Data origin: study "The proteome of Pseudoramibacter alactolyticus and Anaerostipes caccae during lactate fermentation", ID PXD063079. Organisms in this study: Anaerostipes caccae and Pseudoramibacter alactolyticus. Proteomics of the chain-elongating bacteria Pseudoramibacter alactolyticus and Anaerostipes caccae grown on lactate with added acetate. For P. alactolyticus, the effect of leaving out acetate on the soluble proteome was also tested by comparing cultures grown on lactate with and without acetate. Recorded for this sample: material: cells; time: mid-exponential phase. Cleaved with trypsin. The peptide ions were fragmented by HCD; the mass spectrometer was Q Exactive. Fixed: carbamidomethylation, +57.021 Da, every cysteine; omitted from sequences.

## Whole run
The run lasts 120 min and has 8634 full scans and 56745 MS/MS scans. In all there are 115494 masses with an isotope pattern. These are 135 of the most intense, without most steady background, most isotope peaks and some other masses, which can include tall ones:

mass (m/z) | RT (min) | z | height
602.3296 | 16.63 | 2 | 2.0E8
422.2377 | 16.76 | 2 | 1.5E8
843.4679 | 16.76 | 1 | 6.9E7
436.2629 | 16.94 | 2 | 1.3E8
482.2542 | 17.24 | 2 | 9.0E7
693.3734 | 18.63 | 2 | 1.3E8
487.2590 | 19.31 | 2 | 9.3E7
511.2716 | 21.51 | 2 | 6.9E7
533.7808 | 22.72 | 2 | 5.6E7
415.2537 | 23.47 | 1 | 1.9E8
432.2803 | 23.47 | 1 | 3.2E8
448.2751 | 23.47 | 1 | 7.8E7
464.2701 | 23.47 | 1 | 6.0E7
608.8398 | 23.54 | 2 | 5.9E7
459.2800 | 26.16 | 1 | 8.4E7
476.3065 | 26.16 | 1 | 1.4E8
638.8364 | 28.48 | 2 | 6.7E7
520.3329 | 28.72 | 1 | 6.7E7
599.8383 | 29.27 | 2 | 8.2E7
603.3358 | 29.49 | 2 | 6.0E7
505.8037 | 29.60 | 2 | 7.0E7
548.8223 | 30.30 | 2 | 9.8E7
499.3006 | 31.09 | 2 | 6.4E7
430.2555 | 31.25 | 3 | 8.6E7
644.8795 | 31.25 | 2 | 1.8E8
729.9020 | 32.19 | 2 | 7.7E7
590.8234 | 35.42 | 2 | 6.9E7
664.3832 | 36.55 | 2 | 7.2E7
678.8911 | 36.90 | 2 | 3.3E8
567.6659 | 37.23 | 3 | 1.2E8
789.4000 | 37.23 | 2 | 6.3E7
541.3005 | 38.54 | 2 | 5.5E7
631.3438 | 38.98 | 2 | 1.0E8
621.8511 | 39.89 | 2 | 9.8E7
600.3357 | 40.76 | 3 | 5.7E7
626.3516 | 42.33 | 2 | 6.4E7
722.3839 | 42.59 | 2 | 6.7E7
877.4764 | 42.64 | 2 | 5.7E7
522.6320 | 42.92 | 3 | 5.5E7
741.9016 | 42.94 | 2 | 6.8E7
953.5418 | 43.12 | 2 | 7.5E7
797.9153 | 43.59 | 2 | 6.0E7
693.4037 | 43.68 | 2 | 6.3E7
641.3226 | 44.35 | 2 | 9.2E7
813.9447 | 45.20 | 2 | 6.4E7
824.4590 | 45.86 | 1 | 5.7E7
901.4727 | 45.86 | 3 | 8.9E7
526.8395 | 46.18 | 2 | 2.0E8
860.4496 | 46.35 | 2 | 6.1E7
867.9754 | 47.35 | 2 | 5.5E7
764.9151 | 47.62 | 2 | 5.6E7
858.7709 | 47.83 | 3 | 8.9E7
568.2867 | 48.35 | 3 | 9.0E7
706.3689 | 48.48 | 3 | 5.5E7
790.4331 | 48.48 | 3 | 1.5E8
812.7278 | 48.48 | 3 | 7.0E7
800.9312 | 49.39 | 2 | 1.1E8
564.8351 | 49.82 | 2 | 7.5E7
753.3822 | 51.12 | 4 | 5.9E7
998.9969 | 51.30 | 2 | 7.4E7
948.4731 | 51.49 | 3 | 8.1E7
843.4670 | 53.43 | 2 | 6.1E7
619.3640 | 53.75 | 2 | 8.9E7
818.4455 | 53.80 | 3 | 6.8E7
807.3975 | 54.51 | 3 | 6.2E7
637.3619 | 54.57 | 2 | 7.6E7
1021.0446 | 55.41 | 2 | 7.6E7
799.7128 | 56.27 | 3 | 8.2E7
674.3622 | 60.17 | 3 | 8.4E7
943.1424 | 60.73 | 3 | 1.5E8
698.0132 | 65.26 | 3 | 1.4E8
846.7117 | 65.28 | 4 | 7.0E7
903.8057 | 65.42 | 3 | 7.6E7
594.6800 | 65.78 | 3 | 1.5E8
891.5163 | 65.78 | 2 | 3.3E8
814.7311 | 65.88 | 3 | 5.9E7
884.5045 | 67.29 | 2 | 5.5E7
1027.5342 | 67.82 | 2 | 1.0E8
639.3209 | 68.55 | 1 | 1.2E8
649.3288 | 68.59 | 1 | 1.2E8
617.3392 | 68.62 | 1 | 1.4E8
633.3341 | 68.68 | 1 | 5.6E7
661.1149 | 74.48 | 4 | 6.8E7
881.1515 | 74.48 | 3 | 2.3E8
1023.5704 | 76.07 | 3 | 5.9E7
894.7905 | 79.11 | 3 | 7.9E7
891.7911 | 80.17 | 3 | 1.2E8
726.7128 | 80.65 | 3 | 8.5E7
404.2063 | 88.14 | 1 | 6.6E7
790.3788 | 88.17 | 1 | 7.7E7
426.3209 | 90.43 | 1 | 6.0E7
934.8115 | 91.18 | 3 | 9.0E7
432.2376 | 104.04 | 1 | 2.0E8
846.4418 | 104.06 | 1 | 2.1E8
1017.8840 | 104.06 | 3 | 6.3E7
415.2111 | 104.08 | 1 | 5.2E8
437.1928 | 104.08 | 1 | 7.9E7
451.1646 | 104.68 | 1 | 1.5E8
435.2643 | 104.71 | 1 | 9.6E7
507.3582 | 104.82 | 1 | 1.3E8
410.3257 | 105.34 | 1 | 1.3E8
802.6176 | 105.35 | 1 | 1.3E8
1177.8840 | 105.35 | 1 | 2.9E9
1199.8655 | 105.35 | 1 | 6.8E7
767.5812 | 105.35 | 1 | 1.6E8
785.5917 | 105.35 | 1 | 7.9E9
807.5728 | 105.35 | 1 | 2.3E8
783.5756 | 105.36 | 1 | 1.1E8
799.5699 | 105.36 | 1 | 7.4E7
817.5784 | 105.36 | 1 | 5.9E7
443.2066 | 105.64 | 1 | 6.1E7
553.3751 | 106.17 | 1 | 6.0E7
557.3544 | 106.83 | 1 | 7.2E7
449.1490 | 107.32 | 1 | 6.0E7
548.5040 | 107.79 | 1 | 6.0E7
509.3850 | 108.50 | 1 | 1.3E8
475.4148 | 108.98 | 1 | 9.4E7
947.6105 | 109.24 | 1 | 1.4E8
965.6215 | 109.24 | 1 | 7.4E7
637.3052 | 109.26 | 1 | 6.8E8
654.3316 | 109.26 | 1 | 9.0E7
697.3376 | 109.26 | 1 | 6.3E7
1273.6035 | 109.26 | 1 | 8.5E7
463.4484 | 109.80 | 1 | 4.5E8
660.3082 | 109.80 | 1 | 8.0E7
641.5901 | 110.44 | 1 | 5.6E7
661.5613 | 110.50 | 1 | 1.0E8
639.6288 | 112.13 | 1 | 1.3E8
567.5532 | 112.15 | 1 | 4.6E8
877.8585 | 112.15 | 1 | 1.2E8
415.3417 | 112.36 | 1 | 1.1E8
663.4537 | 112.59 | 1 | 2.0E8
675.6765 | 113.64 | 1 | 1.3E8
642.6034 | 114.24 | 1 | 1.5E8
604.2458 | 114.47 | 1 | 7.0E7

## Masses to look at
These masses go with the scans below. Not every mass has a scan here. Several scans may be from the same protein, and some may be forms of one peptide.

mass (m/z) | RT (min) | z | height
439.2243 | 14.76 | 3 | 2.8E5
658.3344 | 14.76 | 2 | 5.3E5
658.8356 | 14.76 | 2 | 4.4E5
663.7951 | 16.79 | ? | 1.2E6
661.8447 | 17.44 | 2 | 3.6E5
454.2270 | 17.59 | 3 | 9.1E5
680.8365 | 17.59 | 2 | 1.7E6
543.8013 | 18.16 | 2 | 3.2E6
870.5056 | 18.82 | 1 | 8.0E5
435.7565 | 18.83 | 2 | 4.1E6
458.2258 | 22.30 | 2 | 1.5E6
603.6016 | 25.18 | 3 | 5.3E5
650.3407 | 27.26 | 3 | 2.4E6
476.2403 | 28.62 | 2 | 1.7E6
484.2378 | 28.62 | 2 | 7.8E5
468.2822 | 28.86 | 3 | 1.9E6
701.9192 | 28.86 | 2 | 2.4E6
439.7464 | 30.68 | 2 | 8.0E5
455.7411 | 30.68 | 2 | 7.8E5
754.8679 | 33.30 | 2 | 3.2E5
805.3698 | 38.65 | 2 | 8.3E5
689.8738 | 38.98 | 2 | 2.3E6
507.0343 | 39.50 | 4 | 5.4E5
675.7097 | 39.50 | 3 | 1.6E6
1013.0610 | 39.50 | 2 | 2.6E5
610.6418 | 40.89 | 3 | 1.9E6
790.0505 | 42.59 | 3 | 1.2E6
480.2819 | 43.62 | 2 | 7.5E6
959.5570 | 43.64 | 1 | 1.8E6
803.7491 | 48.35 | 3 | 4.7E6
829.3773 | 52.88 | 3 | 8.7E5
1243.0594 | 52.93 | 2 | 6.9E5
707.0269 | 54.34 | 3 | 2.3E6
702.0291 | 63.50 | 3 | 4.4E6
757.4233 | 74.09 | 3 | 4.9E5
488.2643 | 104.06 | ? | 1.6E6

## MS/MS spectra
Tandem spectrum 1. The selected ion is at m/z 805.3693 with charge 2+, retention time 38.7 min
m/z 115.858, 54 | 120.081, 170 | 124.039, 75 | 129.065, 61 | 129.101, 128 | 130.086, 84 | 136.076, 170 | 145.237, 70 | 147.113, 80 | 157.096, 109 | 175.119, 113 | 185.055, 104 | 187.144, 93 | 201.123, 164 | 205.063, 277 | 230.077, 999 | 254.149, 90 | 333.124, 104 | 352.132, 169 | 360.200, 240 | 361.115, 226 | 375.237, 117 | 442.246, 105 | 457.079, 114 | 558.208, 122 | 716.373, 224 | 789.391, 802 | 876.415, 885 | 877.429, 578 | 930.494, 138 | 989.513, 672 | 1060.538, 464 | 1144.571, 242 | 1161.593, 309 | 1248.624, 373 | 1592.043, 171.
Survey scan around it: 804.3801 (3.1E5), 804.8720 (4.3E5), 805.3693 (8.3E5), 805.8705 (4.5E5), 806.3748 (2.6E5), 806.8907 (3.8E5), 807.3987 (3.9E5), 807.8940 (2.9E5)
Candidate: DNMSTALSPMGELSR with an M+1 precursor (99%)
From: 4Fe-4S binding domain protein (HMP0721_1831, E6MIJ6)
Assigned peaks: {"b2": 230.077, "y8": 876.415, "y7": 789.391, "y9": 989.513, "y10": 1060.538, "y12": 1248.624, "y11": 1161.593, "y11-NH3": 1144.571, "b3": 361.115, "int LS": 201.123, "y3": 375.237, "y1": 175.119, "a3": 333.124}

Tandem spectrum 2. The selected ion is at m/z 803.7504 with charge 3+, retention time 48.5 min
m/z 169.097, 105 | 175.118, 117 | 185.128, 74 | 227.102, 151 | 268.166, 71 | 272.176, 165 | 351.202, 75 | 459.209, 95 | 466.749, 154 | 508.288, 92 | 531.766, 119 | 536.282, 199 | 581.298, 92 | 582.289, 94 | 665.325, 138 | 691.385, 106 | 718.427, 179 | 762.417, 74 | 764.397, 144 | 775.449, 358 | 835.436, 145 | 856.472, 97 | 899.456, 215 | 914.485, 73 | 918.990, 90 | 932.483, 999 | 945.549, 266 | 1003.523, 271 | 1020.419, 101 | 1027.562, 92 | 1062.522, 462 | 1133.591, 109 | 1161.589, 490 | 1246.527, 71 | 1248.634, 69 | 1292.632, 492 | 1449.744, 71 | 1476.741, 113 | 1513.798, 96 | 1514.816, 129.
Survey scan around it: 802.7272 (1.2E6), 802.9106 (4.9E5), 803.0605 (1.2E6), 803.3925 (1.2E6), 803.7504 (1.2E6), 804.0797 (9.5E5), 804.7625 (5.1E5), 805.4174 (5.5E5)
Candidate: AIQSDREVYVMIAPAVEGQFGK with an M+1 precursor (99%)
From: 4Fe-4S binding domain protein (HMP0721_1831, E6MIJ6)
Assigned peaks: {"y9": 932.483, "b11": 1292.632, "b10": 1161.589, "b9": 1062.522, "y10": 1003.523, "b8": 899.456, "y5": 536.282, "y9²⁺": 466.749, "y8": 835.436, "y7": 764.397, "y6": 665.325, "b9²⁺": 531.766, "b13": 1476.741, "a10": 1133.591, "int AP": 169.097, "int PAVEGQ": 582.289, "b10²⁺": 581.298, "y3": 351.202, "b2": 185.128, "y9-H2O": 914.485, "int PAV": 268.166}

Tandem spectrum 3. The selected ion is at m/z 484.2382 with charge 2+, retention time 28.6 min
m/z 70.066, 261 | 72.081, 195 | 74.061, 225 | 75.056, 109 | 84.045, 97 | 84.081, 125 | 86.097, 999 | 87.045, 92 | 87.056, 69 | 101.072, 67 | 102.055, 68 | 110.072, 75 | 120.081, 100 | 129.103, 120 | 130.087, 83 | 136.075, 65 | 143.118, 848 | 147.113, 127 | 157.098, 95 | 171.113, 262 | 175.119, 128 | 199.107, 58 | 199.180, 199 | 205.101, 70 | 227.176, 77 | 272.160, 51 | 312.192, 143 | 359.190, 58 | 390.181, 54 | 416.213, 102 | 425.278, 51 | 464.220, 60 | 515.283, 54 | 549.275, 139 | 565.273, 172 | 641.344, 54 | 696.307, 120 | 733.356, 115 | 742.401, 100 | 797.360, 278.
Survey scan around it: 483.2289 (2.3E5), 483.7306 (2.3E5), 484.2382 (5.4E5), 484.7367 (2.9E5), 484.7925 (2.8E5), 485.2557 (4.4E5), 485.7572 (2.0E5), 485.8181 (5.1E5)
Candidate: GITM[Oxidation]TSWR (95%)
From: 4Fe-4S binding domain protein (HMP0721_1831, E6MIJ6)
Assigned peaks: {"immonium L/I": 86.097, "a2": 143.118, "y6": 797.360, "b2": 171.113, "immonium T": 74.061, "y4": 549.275, "y1": 175.119, "y5": 696.307, "y6-H2O²⁺": 390.181, "b3": 272.160}

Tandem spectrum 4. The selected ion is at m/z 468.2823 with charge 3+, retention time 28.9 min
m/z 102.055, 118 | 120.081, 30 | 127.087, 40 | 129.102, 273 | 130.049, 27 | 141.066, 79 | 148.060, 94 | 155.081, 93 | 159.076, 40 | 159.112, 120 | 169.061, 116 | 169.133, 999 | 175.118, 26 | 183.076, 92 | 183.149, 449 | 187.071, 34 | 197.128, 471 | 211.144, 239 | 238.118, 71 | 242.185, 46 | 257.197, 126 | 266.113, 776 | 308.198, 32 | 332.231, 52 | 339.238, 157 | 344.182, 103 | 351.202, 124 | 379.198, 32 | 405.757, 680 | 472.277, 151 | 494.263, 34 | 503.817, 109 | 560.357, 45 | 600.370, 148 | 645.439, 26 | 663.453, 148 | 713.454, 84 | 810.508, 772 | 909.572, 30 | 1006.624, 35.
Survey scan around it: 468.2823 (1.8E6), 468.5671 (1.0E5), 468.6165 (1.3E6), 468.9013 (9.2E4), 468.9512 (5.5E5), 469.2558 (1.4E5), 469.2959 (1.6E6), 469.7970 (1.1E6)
Candidate: EGPLPVPLKKPVE (99%)
From: 4Fe-4S binding domain protein (HMP0721_1831, E6MIJ6)
Assigned peaks: {"int PV-CO": 169.133, "b3-H2O": 266.113, "y7": 810.508, "y7²⁺": 405.757, "int PV": 197.128, "int PL-CO": 183.149, "int PL": 211.144, "int PLK": 339.238, "y4": 472.277, "int PVPLKK": 663.453, "y5": 600.370, "int KK": 257.197, "a1": 102.055, "b2-H2O": 169.061, "y9²⁺": 503.817, "y3": 344.182, "y1": 148.060, "int GP": 155.081, "y6": 713.454, "int LK": 242.185, "y10²⁺": 560.357, "int GP-CO": 127.087, "a2": 159.076, "y9": 1006.624, "b5": 494.263, "b2": 187.071, "int PLP": 308.198, "b4-H2O": 379.198, "y8": 909.572, "y1-H2O": 130.049}

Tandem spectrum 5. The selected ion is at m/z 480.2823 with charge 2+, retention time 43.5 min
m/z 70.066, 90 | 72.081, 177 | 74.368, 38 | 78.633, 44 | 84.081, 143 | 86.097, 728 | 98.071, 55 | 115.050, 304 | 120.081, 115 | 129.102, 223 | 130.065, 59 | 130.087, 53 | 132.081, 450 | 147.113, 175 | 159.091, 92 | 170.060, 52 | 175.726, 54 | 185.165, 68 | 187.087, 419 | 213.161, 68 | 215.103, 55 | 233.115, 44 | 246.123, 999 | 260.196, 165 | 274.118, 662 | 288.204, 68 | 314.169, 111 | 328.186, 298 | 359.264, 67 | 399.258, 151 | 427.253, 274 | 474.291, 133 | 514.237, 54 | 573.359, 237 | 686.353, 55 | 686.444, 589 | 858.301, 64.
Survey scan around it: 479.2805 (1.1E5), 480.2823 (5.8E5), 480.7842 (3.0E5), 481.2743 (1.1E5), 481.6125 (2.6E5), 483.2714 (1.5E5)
Candidate: SWIVDVIK (99%)
From: 4Fe-4S binding domain protein (HMP0721_1831, E6MIJ6)
Assigned peaks: {"a2": 246.123, "immonium L/I": 86.097, "b2": 274.118, "y6": 686.444, "int IVD": 328.186, "int IVDV": 427.253, "y5": 573.359, "y1-H2O": 129.102, "immonium V": 72.081, "y1": 147.113, "y2": 260.196, "immonium K-NH3": 84.081, "y4": 474.291, "int VDV": 314.169, "immonium W": 159.091, "int IV-CO": 185.165, "int IV": 213.161, "y3": 359.264, "int VD": 215.103, "y1-NH3": 130.087}

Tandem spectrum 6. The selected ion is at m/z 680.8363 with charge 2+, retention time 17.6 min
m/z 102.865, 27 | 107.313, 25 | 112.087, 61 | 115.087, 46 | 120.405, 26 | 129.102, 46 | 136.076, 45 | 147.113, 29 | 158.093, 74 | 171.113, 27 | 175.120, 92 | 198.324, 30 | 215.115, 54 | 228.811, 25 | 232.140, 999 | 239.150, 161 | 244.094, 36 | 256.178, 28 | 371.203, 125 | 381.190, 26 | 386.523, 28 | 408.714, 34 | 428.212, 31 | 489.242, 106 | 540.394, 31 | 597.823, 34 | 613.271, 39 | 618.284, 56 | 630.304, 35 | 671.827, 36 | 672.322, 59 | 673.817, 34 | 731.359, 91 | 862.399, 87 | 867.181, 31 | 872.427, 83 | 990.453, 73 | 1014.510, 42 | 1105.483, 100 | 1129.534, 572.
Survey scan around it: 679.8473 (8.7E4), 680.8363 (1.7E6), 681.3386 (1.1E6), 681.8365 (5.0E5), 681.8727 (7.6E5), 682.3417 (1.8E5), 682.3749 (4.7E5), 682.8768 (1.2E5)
Candidate: VRDQMIEAADGR (99%)
From: 4Fe-4S binding domain protein (HMP0721_1831, E6MIJ6)
Assigned peaks: {"y2": 232.140, "b10": 1129.534, "b2-NH3": 239.150, "b3": 371.203, "y5": 489.242, "y10": 1105.483, "y1": 175.120, "y7": 731.359, "y8": 862.399, "b7": 872.427, "y1-NH3": 158.093, "y9": 990.453, "immonium R-NH3": 112.087, "parent-NH3²⁺": 672.322, "y6": 618.284, "y2-NH3": 215.115, "b9": 1014.510, "b5-NH3": 613.271, "parent-H2O²⁺": 671.827, "int DQ": 244.094, "b5": 630.304, "b7-NH3²⁺": 428.212, "b2": 256.178}

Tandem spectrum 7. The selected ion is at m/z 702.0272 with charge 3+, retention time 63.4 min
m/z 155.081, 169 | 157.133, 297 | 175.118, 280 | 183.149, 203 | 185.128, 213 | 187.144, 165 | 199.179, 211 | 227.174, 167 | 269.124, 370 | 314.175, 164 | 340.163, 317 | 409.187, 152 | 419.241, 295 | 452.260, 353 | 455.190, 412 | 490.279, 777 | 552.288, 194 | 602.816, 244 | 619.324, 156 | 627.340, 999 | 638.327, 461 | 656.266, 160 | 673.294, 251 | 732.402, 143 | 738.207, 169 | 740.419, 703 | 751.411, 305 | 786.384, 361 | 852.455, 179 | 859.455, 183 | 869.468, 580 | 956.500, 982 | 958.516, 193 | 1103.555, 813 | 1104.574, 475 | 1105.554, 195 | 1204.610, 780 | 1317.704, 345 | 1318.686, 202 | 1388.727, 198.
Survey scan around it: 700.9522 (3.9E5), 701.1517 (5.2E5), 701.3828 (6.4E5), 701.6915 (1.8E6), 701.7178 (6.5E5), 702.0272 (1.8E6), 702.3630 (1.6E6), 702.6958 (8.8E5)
Candidate: IPGNADFALTFSELHALMR with an M+1 precursor (95%)
From: 4Fe-4S binding domain protein (HMP0721_1831, E6MIJ6)
Assigned peaks: {"y5": 627.340, "y8": 956.500, "y9": 1103.555, "y10": 1204.610, "y4": 490.279, "y6": 740.419, "y7": 869.468, "int PGNAD": 455.190, "int PGN": 269.124, "b8": 786.384, "y11": 1317.704, "int PGNA": 340.163, "int AL-CO": 157.133, "y3": 419.241, "y1": 175.118, "y10²⁺": 602.816, "int AL": 185.128, "a2": 183.149, "y12": 1388.727, "y9²⁺": 552.288, "y7-NH3": 852.455, "int PG": 155.081, "y5²⁺": 314.175}

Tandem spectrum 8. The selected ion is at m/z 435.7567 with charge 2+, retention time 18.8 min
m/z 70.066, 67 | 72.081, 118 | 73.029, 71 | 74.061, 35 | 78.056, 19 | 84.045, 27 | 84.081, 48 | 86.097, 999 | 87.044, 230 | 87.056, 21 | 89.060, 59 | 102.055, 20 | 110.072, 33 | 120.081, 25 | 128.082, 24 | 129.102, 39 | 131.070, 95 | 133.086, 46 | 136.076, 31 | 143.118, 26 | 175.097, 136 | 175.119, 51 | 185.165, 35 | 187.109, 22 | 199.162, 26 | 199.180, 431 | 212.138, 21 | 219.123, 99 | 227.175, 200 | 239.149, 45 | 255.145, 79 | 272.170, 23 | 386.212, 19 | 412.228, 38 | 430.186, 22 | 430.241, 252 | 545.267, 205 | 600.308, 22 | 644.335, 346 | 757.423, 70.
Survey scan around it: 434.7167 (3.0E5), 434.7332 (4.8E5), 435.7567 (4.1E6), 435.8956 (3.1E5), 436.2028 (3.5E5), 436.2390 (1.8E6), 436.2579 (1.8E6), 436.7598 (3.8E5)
Candidate: ILVDGTPR (99%)
From: Large ribosomal subunit protein bL28 (rpmB, E6MJ97)
Assigned peaks: {"immonium L/I": 86.097, "a2": 199.180, "y6": 644.335, "y4": 430.241, "y5": 545.267, "b2": 227.175, "immonium V": 72.081, "y2-NH3": 255.145, "y7": 757.423, "immonium P": 70.066, "y1": 175.119, "y4-H2O": 412.228, "immonium T": 74.061, "y2": 272.170}

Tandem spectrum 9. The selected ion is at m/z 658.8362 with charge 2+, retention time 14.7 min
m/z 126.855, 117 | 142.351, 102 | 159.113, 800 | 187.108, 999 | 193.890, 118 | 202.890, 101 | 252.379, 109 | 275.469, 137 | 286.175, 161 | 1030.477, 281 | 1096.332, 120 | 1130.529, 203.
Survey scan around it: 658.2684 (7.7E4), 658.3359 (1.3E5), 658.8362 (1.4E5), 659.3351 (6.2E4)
Candidate: SVVSGNTVSHSNK with an M+1 precursor (60%)
From: Large ribosomal subunit protein bL28 (rpmB, E6MJ97), if the peptide is right
Assigned peaks: {"b2": 187.108, "a2": 159.113, "y10": 1030.477, "b3": 286.175}

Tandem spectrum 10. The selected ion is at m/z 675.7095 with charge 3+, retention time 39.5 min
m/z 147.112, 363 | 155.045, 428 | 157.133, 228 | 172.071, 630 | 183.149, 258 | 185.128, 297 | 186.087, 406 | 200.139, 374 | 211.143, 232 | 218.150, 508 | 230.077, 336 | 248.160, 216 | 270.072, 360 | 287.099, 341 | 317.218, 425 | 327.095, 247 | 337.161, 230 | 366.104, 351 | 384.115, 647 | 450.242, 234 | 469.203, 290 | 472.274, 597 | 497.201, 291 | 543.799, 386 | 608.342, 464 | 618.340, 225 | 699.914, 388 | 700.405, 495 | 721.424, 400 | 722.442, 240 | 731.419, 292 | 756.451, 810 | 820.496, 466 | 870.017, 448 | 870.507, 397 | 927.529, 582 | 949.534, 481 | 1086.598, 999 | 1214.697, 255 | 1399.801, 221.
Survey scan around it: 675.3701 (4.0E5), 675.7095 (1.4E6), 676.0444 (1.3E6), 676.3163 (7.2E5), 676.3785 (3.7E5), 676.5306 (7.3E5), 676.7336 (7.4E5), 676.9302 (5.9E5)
Candidate: GNDGGIIALKHEVLYQVAK (99%)
From: 4Fe-4S binding domain protein (HMP0721_1831, E6MIJ6)
Assigned peaks: {"y9": 1086.598, "y13²⁺": 756.451, "b5-NH3": 384.115, "b2": 172.071, "y17²⁺": 927.529, "y2": 218.150, "y8": 949.534, "y7": 820.496, "y5": 608.342, "y16²⁺": 870.017, "b2-NH3": 155.045, "y3": 317.218, "y6": 721.424, "y12²⁺": 699.914, "y9²⁺": 543.799, "y2-H2O": 200.139, "y1": 147.112, "b3-NH3": 270.072, "b3": 287.099, "int ND": 230.077, "int IA": 185.128, "b6-NH3": 497.201, "y10": 1214.697, "b4-NH3": 327.095, "int IA-CO": 157.133}

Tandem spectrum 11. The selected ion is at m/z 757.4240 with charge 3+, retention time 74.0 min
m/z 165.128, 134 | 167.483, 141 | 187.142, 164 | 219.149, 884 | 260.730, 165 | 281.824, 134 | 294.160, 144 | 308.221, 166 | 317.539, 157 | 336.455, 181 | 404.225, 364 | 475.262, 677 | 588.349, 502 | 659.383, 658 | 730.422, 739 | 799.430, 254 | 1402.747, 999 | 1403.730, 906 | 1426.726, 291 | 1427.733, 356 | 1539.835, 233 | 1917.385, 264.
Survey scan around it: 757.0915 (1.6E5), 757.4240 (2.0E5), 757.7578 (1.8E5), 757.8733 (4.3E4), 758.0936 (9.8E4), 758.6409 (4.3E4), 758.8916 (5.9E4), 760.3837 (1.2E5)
Candidate: FVTLLVGHPWFEIAALAASAR with an M+1 precursor (90%)
From: Aspartate-semialdehyde dehydrogenase (asd, E6MK27)
Assigned peaks: {"y13": 1402.747, "a2": 219.149, "y8": 730.422, "y5": 475.262, "y7": 659.383, "y6": 588.349, "y4": 404.225, "b13": 1539.835}

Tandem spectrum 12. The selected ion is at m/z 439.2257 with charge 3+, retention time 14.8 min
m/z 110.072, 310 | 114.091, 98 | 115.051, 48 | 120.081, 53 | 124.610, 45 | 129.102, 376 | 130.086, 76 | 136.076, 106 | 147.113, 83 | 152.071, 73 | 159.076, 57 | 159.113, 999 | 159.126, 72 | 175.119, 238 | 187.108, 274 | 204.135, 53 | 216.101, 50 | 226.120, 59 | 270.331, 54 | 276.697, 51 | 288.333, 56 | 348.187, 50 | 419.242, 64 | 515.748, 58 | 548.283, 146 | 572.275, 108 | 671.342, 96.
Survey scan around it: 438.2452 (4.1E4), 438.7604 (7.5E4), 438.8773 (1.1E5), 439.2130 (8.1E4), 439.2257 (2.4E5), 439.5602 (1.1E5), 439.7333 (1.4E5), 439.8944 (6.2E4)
Candidate: SVVSGNTVSHSNK (99%)
From: Large ribosomal subunit protein bL28 (rpmB, E6MJ97)
Assigned peaks: {"a2": 159.113, "y1-H2O": 129.102, "immonium H": 110.072, "b2": 187.108, "y5": 572.275, "y6": 671.342, "y1": 147.113, "y1-NH3": 130.086, "y10²⁺": 515.748, "y3": 348.187}

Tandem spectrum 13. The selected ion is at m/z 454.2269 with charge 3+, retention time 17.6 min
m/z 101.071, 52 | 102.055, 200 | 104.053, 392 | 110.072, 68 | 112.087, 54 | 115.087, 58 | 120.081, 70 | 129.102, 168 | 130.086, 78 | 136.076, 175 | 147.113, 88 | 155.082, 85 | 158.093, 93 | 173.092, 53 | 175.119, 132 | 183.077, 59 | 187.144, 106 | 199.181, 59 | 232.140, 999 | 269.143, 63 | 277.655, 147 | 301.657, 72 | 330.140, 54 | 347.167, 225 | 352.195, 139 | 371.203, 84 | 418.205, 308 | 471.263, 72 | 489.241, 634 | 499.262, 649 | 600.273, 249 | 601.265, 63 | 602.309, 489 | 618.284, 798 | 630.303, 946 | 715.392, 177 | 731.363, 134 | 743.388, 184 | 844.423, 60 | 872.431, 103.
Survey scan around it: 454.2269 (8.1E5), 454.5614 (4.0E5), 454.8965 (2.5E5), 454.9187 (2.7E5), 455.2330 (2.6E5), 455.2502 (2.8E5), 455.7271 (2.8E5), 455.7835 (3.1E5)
The same neutral mass as scan 6, in a different charge state and at about the same time. Recurring here: scan 6's b3, b5, b7, y1, y2, y5, y6 and y7.
Candidate: VRDQMIEAADGR (99%)
From: 4Fe-4S binding domain protein (HMP0721_1831, E6MIJ6)
Assigned peaks: {"y2": 232.140, "b5": 630.303, "y6": 618.284, "b4": 499.262, "y5": 489.241, "a5": 602.309, "immonium M": 104.053, "y4": 418.205, "y6-H2O": 600.273, "y3": 347.167, "immonium E": 102.055, "b6": 743.388, "a6": 715.392, "y7": 731.363, "y1": 175.119, "b7": 872.431, "y1-NH3": 158.093, "b3": 371.203, "b2-NH3²⁺": 120.081, "y3-NH3": 330.140, "immonium R-NH3": 112.087, "immonium Q": 101.071}

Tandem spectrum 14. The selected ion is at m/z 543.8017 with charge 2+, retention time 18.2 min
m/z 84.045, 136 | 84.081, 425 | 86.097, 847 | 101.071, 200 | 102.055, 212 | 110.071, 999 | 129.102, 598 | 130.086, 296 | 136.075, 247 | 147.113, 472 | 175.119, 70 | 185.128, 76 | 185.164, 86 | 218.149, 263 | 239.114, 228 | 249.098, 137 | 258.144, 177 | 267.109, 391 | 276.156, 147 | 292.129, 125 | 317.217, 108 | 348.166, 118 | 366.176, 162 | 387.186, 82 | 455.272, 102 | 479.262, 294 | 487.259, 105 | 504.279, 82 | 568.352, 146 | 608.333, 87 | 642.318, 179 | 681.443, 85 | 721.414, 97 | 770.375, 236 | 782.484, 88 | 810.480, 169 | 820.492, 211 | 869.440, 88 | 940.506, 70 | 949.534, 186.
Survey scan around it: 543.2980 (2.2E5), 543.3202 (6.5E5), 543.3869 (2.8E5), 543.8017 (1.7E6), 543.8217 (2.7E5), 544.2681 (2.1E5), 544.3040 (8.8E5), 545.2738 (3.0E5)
Compared with scan 10, the neutral mass is about 938.52 Da lighter. Shared peaks include scan 10's y1, y2, y3, y5, y6, y7 and y8.
Candidate: HEVLYQVAK (99%)
From: 4Fe-4S binding domain protein (HMP0721_1831, E6MIJ6)
Assigned peaks: {"immonium H": 110.071, "immonium L/I": 86.097, "y1-H2O": 129.102, "y1": 147.113, "immonium K-NH3": 84.081, "b2": 267.109, "y1-NH3": 130.086, "b4": 479.262, "y2": 218.149, "immonium Y": 136.075, "b6": 770.375, "a2": 239.114, "immonium E": 102.055, "y7": 820.492, "immonium Q": 101.071, "y8": 949.534, "b5": 642.318, "b3": 366.176, "b2-H2O": 249.098, "immonium E-H2O": 84.045, "int YQ": 292.129, "b3-H2O": 348.166, "y3": 317.217, "y6": 721.414, "b7": 869.440, "y5": 608.333, "int VLYQ": 504.279, "b8": 940.506}

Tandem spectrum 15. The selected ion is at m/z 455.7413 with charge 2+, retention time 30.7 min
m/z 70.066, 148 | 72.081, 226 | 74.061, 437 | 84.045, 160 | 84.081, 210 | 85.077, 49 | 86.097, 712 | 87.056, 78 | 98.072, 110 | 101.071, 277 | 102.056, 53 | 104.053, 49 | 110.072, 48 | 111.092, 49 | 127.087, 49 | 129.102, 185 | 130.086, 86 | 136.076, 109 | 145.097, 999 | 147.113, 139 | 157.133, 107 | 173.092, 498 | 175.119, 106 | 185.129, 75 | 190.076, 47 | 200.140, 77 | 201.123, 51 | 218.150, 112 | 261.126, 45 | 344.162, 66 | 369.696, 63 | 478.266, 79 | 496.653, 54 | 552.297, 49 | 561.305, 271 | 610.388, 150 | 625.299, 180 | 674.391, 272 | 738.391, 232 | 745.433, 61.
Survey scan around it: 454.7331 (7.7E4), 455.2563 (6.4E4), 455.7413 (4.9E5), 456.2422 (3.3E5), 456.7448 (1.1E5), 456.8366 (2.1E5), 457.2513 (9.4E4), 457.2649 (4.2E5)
Candidate: TALM[Oxidation]M[Oxidation]LAK (99%)
From: 4Fe-4S binding domain protein (HMP0721_1831, E6MIJ6)
Assigned peaks: {"a2": 145.097, "immonium L/I": 86.097, "b2": 173.092, "a1": 74.061, "y6-CH4SO": 674.391, "y5-CH4SO": 561.305, "y6": 738.391, "immonium K-NH3": 84.081, "y1-H2O": 129.102, "y5": 625.299, "y1": 147.113, "y2": 218.150, "int AL-CO": 157.133, "y1-NH3": 130.086, "y4": 478.266, "y2-H2O": 200.140, "int AL": 185.129, "y6²⁺": 369.696, "y2-NH3": 201.123, "immonium M": 104.053, "int LM[Oxidation]": 261.126}

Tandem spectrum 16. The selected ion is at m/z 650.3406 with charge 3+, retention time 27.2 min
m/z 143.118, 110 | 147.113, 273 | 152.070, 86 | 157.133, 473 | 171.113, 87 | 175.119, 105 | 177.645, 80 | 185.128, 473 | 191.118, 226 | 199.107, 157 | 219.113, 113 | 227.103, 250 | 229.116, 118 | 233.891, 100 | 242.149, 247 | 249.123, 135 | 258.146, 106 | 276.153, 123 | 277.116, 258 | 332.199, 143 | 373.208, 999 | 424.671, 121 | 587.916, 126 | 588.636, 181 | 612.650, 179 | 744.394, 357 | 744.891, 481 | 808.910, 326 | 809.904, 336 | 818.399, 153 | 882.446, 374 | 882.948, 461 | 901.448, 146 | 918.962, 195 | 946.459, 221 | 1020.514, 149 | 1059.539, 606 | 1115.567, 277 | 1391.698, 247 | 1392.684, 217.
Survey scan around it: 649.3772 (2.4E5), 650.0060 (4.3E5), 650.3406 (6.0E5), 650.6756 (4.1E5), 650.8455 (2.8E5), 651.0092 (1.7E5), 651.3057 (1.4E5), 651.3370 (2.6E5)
Candidate: LAFEGKLESDRDTLPEK with an M+1 precursor (90%)
From: 4Fe-4S binding domain protein (HMP0721_1831, E6MIJ6)
Assigned peaks: {"y3": 373.208, "y13²⁺ iso1": 744.891, "a2": 157.133, "b2": 185.128, "y15²⁺ iso1": 882.948, "y15²⁺": 882.446, "y13²⁺": 744.394, "y14²⁺": 808.910, "y1": 147.113, "y15³⁺": 588.636, "b16²⁺": 901.448, "b3": 332.199, "y2": 276.153, "y2-H2O": 258.146}

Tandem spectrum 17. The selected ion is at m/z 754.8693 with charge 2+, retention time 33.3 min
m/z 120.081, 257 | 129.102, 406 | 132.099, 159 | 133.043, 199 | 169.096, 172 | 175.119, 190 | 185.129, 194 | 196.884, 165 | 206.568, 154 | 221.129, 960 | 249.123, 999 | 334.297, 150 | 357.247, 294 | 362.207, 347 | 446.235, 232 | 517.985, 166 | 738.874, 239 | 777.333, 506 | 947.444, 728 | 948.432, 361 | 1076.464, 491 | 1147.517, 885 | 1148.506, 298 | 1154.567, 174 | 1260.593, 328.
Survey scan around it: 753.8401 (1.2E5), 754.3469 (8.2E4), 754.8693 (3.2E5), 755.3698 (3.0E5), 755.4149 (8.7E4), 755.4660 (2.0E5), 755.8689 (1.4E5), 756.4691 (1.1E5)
Candidate: TFLAEGLSEDEAAR (90%)
From: Flavin-dependent thymidylate synthase (thyX, E6MEF2)
Assigned peaks: {"b2": 249.123, "a2": 221.129, "y11": 1147.517, "y9": 947.444, "y7": 777.333, "b3": 362.207, "y12": 1260.593, "immonium F": 120.081, "y4": 446.235, "int LA": 185.129, "y1": 175.119}

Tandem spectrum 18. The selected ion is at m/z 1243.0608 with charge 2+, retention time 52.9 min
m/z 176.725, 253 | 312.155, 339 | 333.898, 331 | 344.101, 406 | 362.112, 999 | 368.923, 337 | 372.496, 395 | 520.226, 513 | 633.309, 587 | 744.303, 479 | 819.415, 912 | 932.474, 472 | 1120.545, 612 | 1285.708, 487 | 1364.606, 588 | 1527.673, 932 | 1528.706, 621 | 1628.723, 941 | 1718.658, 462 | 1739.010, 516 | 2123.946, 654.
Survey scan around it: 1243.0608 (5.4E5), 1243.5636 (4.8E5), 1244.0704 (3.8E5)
Candidate: NSCPVDALTYDEMGLSVIDEEK (90%)
From: 4Fe-4S binding domain protein (HMP0721_1831, E6MIJ6)
Assigned peaks: {"b3": 362.112, "y14": 1628.723, "y13": 1527.673, "y7": 819.415, "y10": 1120.545, "y12": 1364.606, "y5": 633.309, "y4": 520.226, "b7": 744.303, "b3-H2O": 344.101, "int PVD": 312.155}

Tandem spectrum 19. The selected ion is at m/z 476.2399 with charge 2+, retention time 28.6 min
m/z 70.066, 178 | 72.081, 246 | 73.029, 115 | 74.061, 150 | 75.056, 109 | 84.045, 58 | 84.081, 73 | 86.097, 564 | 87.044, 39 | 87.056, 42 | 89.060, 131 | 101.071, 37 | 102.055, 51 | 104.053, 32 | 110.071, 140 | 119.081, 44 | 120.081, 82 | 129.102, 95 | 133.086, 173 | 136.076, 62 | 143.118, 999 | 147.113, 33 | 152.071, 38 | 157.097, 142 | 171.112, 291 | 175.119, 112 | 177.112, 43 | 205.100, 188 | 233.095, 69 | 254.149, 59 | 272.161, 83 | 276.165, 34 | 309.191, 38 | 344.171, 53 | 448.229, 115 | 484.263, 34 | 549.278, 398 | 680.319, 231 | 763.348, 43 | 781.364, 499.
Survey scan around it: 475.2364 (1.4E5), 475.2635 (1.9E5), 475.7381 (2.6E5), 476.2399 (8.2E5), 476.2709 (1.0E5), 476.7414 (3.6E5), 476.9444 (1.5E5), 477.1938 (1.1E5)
Relative to scan 3, this peptide measures about 16.00 Da lighter. Shared peaks include that scan's b2, b3, y1 and y4. Shifted by that mass: scan 3's y5 to 680.319, y6 to 781.364.
Candidate: GITMTSWR (99%)
From: 4Fe-4S binding domain protein (HMP0721_1831, E6MIJ6)
Assigned peaks: {"a2": 143.118, "immonium L/I": 86.097, "y6": 781.364, "y4": 549.278, "b2": 171.112, "y5": 680.319, "int TM-CO": 205.100, "immonium T": 74.061, "y3": 448.229, "y1": 175.119, "b3": 272.161, "int TM": 233.095, "b3-H2O": 254.149, "y2-NH3": 344.171, "y6-H2O": 763.348, "immonium M": 104.053}

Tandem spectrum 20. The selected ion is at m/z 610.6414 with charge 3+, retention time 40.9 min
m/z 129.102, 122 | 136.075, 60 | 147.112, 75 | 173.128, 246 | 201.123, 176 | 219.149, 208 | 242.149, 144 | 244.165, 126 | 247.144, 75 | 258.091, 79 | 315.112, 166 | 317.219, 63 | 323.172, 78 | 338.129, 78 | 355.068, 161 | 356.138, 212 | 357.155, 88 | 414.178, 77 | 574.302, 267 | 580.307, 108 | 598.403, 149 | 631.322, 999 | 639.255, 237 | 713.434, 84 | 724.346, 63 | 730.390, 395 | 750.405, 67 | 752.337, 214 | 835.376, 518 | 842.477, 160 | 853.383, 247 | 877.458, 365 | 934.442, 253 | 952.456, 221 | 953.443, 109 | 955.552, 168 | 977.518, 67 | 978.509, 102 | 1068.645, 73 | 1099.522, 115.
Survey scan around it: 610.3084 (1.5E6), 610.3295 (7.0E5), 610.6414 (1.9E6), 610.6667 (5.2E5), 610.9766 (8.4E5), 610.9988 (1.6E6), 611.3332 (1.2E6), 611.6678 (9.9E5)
Candidate: SMHPDALTVFVGPCVAK with an M+1 precursor (99%)
From: 4Fe-4S binding domain protein (HMP0721_1831, E6MIJ6)
Assigned peaks: {"y6": 631.322, "b8-H2O": 835.376, "y7": 730.390, "y8": 877.458, "y5": 574.302, "b9-H2O": 934.442, "b8": 853.383, "b6": 639.255, "b9": 952.456, "b7": 752.337, "b3": 356.138, "int VF-CO": 219.149, "y2-NH3": 201.123, "int GPC": 315.112, "y1-H2O": 129.102, "b10": 1099.522, "int PC": 258.091, "b3-H2O": 338.129, "int VGPC": 414.178, "int VF": 247.144, "y1": 147.112, "y3": 317.219, "a7": 724.346}

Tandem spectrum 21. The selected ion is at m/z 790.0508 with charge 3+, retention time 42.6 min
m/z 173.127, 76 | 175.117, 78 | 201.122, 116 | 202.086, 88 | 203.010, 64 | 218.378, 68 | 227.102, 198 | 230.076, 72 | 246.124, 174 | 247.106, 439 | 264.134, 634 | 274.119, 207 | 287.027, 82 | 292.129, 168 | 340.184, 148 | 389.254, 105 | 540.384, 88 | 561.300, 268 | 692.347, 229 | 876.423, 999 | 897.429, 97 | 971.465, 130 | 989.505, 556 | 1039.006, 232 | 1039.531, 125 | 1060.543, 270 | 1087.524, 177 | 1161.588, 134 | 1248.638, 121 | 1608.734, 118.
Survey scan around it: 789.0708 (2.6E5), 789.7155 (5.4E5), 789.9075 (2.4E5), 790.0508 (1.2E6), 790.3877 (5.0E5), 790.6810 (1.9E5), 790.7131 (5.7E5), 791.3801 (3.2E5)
Candidate: QYPELKDNMSTALSPMGELSR with an M+1 precursor (98%)
From: 4Fe-4S binding domain protein (HMP0721_1831, E6MIJ6)
Assigned peaks: {"y8": 876.423, "a2": 264.134, "y9": 989.505, "y10": 1060.543, "y5": 561.300, "y6": 692.347, "b2-H2O": 274.119, "int PE": 227.102, "b2": 292.129, "int PEL": 340.184, "y11": 1161.588, "y12": 1248.638, "y15": 1608.734, "int LS": 201.122, "y1": 175.117, "int LS-CO": 173.127, "int DN": 230.076}

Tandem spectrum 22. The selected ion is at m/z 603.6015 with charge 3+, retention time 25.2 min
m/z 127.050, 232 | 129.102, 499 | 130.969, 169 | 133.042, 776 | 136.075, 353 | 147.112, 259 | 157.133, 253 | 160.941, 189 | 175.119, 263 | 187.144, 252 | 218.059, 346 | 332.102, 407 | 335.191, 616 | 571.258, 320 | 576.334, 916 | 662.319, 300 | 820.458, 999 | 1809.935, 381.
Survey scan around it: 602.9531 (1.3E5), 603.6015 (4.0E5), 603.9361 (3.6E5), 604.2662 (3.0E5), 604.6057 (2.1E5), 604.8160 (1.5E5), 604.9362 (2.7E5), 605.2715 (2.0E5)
Candidate: CGNCIHSCPFGAISTK (90%)
From: 4Fe-4S binding domain protein (HMP0721_1831, E6MIJ6)
Assigned peaks: {"y8": 820.458, "y6": 576.334, "a1": 133.042, "y3": 335.191, "y1-H2O": 129.102, "b3": 332.102, "b2": 218.059, "y1": 147.112}

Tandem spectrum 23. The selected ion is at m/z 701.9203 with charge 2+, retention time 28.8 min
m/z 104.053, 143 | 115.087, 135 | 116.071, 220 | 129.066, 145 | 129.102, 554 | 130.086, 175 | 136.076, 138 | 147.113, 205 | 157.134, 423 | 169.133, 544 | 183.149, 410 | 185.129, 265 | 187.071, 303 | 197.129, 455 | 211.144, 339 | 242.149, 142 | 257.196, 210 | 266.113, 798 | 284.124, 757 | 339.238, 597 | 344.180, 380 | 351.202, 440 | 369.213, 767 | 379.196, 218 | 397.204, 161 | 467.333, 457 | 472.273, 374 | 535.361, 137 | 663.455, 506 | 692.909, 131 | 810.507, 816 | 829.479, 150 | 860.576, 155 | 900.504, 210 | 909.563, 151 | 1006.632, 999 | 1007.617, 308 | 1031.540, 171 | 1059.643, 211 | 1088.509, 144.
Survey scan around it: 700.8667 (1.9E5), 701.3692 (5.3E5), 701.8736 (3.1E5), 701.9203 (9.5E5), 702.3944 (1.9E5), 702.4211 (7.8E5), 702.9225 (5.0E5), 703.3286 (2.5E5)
The same neutral mass as scan 4, in a different charge state and at about the same time. The peaks in common include that scan's b2, y3, y4, y7, y8 and y9.
Candidate: EGPLPVPLKKPVE (99%)
From: 4Fe-4S binding domain protein (HMP0721_1831, E6MIJ6)
Assigned peaks: {"y9": 1006.632, "y7": 810.507, "b3-H2O": 266.113, "a4": 369.213, "b3": 284.124, "int PLK": 339.238, "int PVPLKK": 663.455, "int PLKK": 467.333, "y3": 344.180, "y4": 472.273, "b2": 187.071, "b4-H2O": 379.196, "b10": 1059.643, "b4": 397.204, "y8": 909.563, "int PVPLK": 535.361, "parent-H2O²⁺": 692.909}

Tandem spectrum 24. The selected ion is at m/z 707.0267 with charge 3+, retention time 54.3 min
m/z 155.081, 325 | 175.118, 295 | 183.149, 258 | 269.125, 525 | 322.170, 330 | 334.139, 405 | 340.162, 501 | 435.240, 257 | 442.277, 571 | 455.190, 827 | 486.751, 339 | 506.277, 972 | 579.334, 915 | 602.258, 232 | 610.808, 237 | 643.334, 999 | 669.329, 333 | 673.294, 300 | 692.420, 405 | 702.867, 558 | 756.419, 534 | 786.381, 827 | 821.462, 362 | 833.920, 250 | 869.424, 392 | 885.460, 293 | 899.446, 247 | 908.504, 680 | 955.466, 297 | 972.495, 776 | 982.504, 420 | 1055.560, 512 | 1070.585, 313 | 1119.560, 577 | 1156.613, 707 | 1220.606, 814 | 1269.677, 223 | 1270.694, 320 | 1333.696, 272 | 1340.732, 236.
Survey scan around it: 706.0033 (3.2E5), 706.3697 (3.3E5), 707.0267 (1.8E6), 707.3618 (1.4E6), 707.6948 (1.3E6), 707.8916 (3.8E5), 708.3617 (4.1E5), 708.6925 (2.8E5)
Candidate: IPGNADFALTFSELHALM[Oxidation]R (99%)
From: 4Fe-4S binding domain protein (HMP0721_1831, E6MIJ6)
Assigned peaks: {"y5": 643.334, "y4": 506.277, "y5-CH4SO": 579.334, "int PGNAD": 455.190, "b8": 786.381, "y10": 1220.606, "y8": 972.495, "y10-CH4SO": 1156.613, "y9": 1119.560, "y4-CH4SO": 442.277, "y12²⁺": 702.867, "y6": 756.419, "int PGN": 269.125, "y9-CH4SO": 1055.560, "int PGNA": 340.162, "b10-H2O": 982.504, "int ADF": 334.139, "y6-CH4SO": 692.420, "y15²⁺": 869.424, "y7-CH4SO": 821.462, "y8²⁺": 486.751, "y18³⁺": 669.329, "y5²⁺": 322.170, "int PG": 155.081, "y8-NH3": 955.466, "y1": 175.118, "y7": 885.460, "y11": 1333.696, "a2": 183.149, "y3": 435.240, "y14²⁺": 833.920, "y10²⁺": 610.808, "y12-CH4SO": 1340.732, "int PGNADF": 602.258}

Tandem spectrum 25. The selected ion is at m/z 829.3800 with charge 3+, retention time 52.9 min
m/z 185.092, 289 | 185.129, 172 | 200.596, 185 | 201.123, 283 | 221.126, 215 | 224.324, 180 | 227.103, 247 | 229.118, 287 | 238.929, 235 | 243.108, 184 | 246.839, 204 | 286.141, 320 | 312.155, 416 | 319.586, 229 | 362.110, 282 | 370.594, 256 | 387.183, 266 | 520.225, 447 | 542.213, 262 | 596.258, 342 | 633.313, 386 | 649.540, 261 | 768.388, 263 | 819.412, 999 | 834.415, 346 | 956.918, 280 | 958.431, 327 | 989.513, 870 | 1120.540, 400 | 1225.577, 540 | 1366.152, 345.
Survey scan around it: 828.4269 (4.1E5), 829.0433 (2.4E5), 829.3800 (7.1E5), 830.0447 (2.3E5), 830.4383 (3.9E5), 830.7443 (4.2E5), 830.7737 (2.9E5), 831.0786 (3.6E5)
Candidate: NSCPVDALTYDEMGLSVIDEEK with an M+1 precursor (90%)
From: 4Fe-4S binding domain protein (HMP0721_1831, E6MIJ6)
Assigned peaks: {"y7": 819.412, "y9": 989.513, "y4": 520.225, "int PVD": 312.155, "y10": 1120.540, "y5": 633.313, "b9": 958.431, "int VDA": 286.141, "b3": 362.110, "y3-H2O": 387.183}

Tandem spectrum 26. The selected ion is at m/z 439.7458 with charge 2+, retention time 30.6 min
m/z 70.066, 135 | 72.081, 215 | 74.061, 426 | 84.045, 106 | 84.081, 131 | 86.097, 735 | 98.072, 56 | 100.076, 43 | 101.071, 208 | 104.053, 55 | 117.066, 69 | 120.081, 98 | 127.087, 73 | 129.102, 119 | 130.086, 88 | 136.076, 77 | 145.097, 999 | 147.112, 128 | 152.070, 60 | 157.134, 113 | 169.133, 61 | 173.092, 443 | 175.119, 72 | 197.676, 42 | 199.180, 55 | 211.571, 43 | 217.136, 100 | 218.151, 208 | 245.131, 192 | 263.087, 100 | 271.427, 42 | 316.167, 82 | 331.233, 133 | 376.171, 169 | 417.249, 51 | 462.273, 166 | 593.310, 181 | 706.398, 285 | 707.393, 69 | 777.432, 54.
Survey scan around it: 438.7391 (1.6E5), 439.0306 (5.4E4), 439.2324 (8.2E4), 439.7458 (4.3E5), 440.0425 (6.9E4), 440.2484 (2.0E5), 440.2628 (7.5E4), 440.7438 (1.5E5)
Against scan 15, the neutral mass is about 31.99 Da lighter. The peaks in common include that scan's b2, y1 and y2. Shifted by that mass: that scan's y5 to 593.310, y6 to 706.398.
Candidate: TALMMLAK (99%)
From: 4Fe-4S binding domain protein (HMP0721_1831, E6MIJ6)
Assigned peaks: {"a2": 145.097, "immonium L/I": 86.097, "b2": 173.092, "a1": 74.061, "y6": 706.398, "y2": 218.151, "int LM": 245.131, "y5": 593.310, "int LMM": 376.171, "y4": 462.273, "y3": 331.233, "immonium K-NH3": 84.081, "y1": 147.112, "y1-H2O": 129.102, "int MM": 263.087, "int LM-CO": 217.136, "y1-NH3": 130.086, "int ALM": 316.167, "immonium M": 104.053, "y7": 777.432}

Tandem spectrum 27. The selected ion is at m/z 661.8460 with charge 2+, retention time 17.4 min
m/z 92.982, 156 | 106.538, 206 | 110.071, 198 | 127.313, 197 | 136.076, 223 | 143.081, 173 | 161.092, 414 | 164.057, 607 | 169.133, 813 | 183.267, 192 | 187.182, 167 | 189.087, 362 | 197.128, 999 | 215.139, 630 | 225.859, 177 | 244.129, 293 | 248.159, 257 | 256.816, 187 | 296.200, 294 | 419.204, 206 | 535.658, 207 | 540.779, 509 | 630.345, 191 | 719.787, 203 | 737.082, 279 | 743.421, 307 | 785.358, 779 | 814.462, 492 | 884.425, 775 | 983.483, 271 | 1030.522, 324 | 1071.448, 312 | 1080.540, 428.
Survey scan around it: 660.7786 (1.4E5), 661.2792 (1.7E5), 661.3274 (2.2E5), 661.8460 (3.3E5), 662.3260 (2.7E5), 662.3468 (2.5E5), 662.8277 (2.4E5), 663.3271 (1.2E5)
Candidate: EIPVVSNNSAHR (85%)
From: Aspartate-semialdehyde dehydrogenase (asd, E6MK27)
Assigned peaks: {"y7": 785.358, "y8": 884.425, "a2": 215.139, "y10²⁺": 540.779, "y10": 1080.540, "y9": 983.483, "immonium H": 110.071}

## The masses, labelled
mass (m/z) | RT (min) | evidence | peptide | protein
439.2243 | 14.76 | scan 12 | SVVSGNTVSHSNK | rpmB
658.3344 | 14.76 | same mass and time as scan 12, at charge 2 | SVVSGNTVSHSNK | rpmB
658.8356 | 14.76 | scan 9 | SVVSGNTVSHSNK with an M+1 precursor (uncertain) | rpmB, if the peptide is right
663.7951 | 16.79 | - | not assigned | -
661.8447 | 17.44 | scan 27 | EIPVVSNNSAHR | asd
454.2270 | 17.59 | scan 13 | VRDQMIEAADGR | 4Fe-4S binding domain protein (E6MIJ6)
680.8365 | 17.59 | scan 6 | VRDQMIEAADGR | 4Fe-4S binding domain protein (E6MIJ6)
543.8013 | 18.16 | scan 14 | HEVLYQVAK | 4Fe-4S binding domain protein (E6MIJ6)
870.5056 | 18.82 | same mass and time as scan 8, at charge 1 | ILVDGTPR | rpmB
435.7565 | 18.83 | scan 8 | ILVDGTPR | rpmB
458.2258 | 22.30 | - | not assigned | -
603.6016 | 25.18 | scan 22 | CGNCIHSCPFGAISTK | 4Fe-4S binding domain protein (E6MIJ6)
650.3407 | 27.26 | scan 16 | LAFEGKLESDRDTLPEK with an M+1 precursor | 4Fe-4S binding domain protein (E6MIJ6)
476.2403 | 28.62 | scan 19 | GITMTSWR | 4Fe-4S binding domain protein (E6MIJ6)
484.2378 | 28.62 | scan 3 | GITM[Oxidation]TSWR | 4Fe-4S binding domain protein (E6MIJ6)
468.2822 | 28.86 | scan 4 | EGPLPVPLKKPVE | 4Fe-4S binding domain protein (E6MIJ6)
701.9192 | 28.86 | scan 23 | EGPLPVPLKKPVE | 4Fe-4S binding domain protein (E6MIJ6)
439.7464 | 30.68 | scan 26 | TALMMLAK | 4Fe-4S binding domain protein (E6MIJ6)
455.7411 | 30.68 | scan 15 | TALM[Oxidation]M[Oxidation]LAK | 4Fe-4S binding domain protein (E6MIJ6)
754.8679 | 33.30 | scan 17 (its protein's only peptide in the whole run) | TFLAEGLSEDEAAR | thyX (rests on one peptide)
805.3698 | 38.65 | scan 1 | DNMSTALSPMGELSR with an M+1 precursor | 4Fe-4S binding domain protein (E6MIJ6)
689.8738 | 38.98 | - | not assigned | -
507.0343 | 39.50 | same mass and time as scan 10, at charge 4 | GNDGGIIALKHEVLYQVAK | 4Fe-4S binding domain protein (E6MIJ6)
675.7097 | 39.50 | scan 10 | GNDGGIIALKHEVLYQVAK | 4Fe-4S binding domain protein (E6MIJ6)
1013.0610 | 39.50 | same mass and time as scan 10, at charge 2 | GNDGGIIALKHEVLYQVAK | 4Fe-4S binding domain protein (E6MIJ6)
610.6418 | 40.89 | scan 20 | SMHPDALTVFVGPCVAK with an M+1 precursor | 4Fe-4S binding domain protein (E6MIJ6)
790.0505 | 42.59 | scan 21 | QYPELKDNMSTALSPMGELSR with an M+1 precursor | 4Fe-4S binding domain protein (E6MIJ6)
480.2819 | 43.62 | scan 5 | SWIVDVIK | 4Fe-4S binding domain protein (E6MIJ6)
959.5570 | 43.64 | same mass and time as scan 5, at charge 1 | SWIVDVIK | 4Fe-4S binding domain protein (E6MIJ6)
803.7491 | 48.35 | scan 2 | AIQSDREVYVMIAPAVEGQFGK with an M+1 precursor | 4Fe-4S binding domain protein (E6MIJ6)
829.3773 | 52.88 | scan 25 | NSCPVDALTYDEMGLSVIDEEK with an M+1 precursor | 4Fe-4S binding domain protein (E6MIJ6)
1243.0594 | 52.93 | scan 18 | NSCPVDALTYDEMGLSVIDEEK | 4Fe-4S binding domain protein (E6MIJ6)
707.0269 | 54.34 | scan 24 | IPGNADFALTFSELHALM[Oxidation]R | 4Fe-4S binding domain protein (E6MIJ6)
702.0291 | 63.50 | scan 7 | IPGNADFALTFSELHALMR with an M+1 precursor | 4Fe-4S binding domain protein (E6MIJ6)
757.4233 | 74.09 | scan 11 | FVTLLVGHPWFEIAALAASAR with an M+1 precursor | asd
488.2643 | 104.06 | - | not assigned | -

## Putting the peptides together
- Scans 1, 2, 3, 4, 5, 6, 7, 10, 13, 14, 15, 16, 18, 19, 20, 21, 22, 23, 24, 25 and 26: 15 peptides of 4Fe-4S binding domain protein (HMP0721_1831, E6MIJ6). These scans cover residues 2-37, 154-175, 179-232, 286-306, 310-326, 335-353, 411-418, 451-462 and 481-493 of its 493 residues.
- Scans 8 and 12: 2 peptides of Large ribosomal subunit protein bL28 (rpmB, E6MJ97). These scans cover residues 11-23 and 38-45 of its 62 residues. Scan 9 may belong here too.
- Scans 11 and 27: 2 peptides of Aspartate-semialdehyde dehydrogenase (asd, E6MK27). These scans cover residues 19-39 and 106-117 of its 362 residues.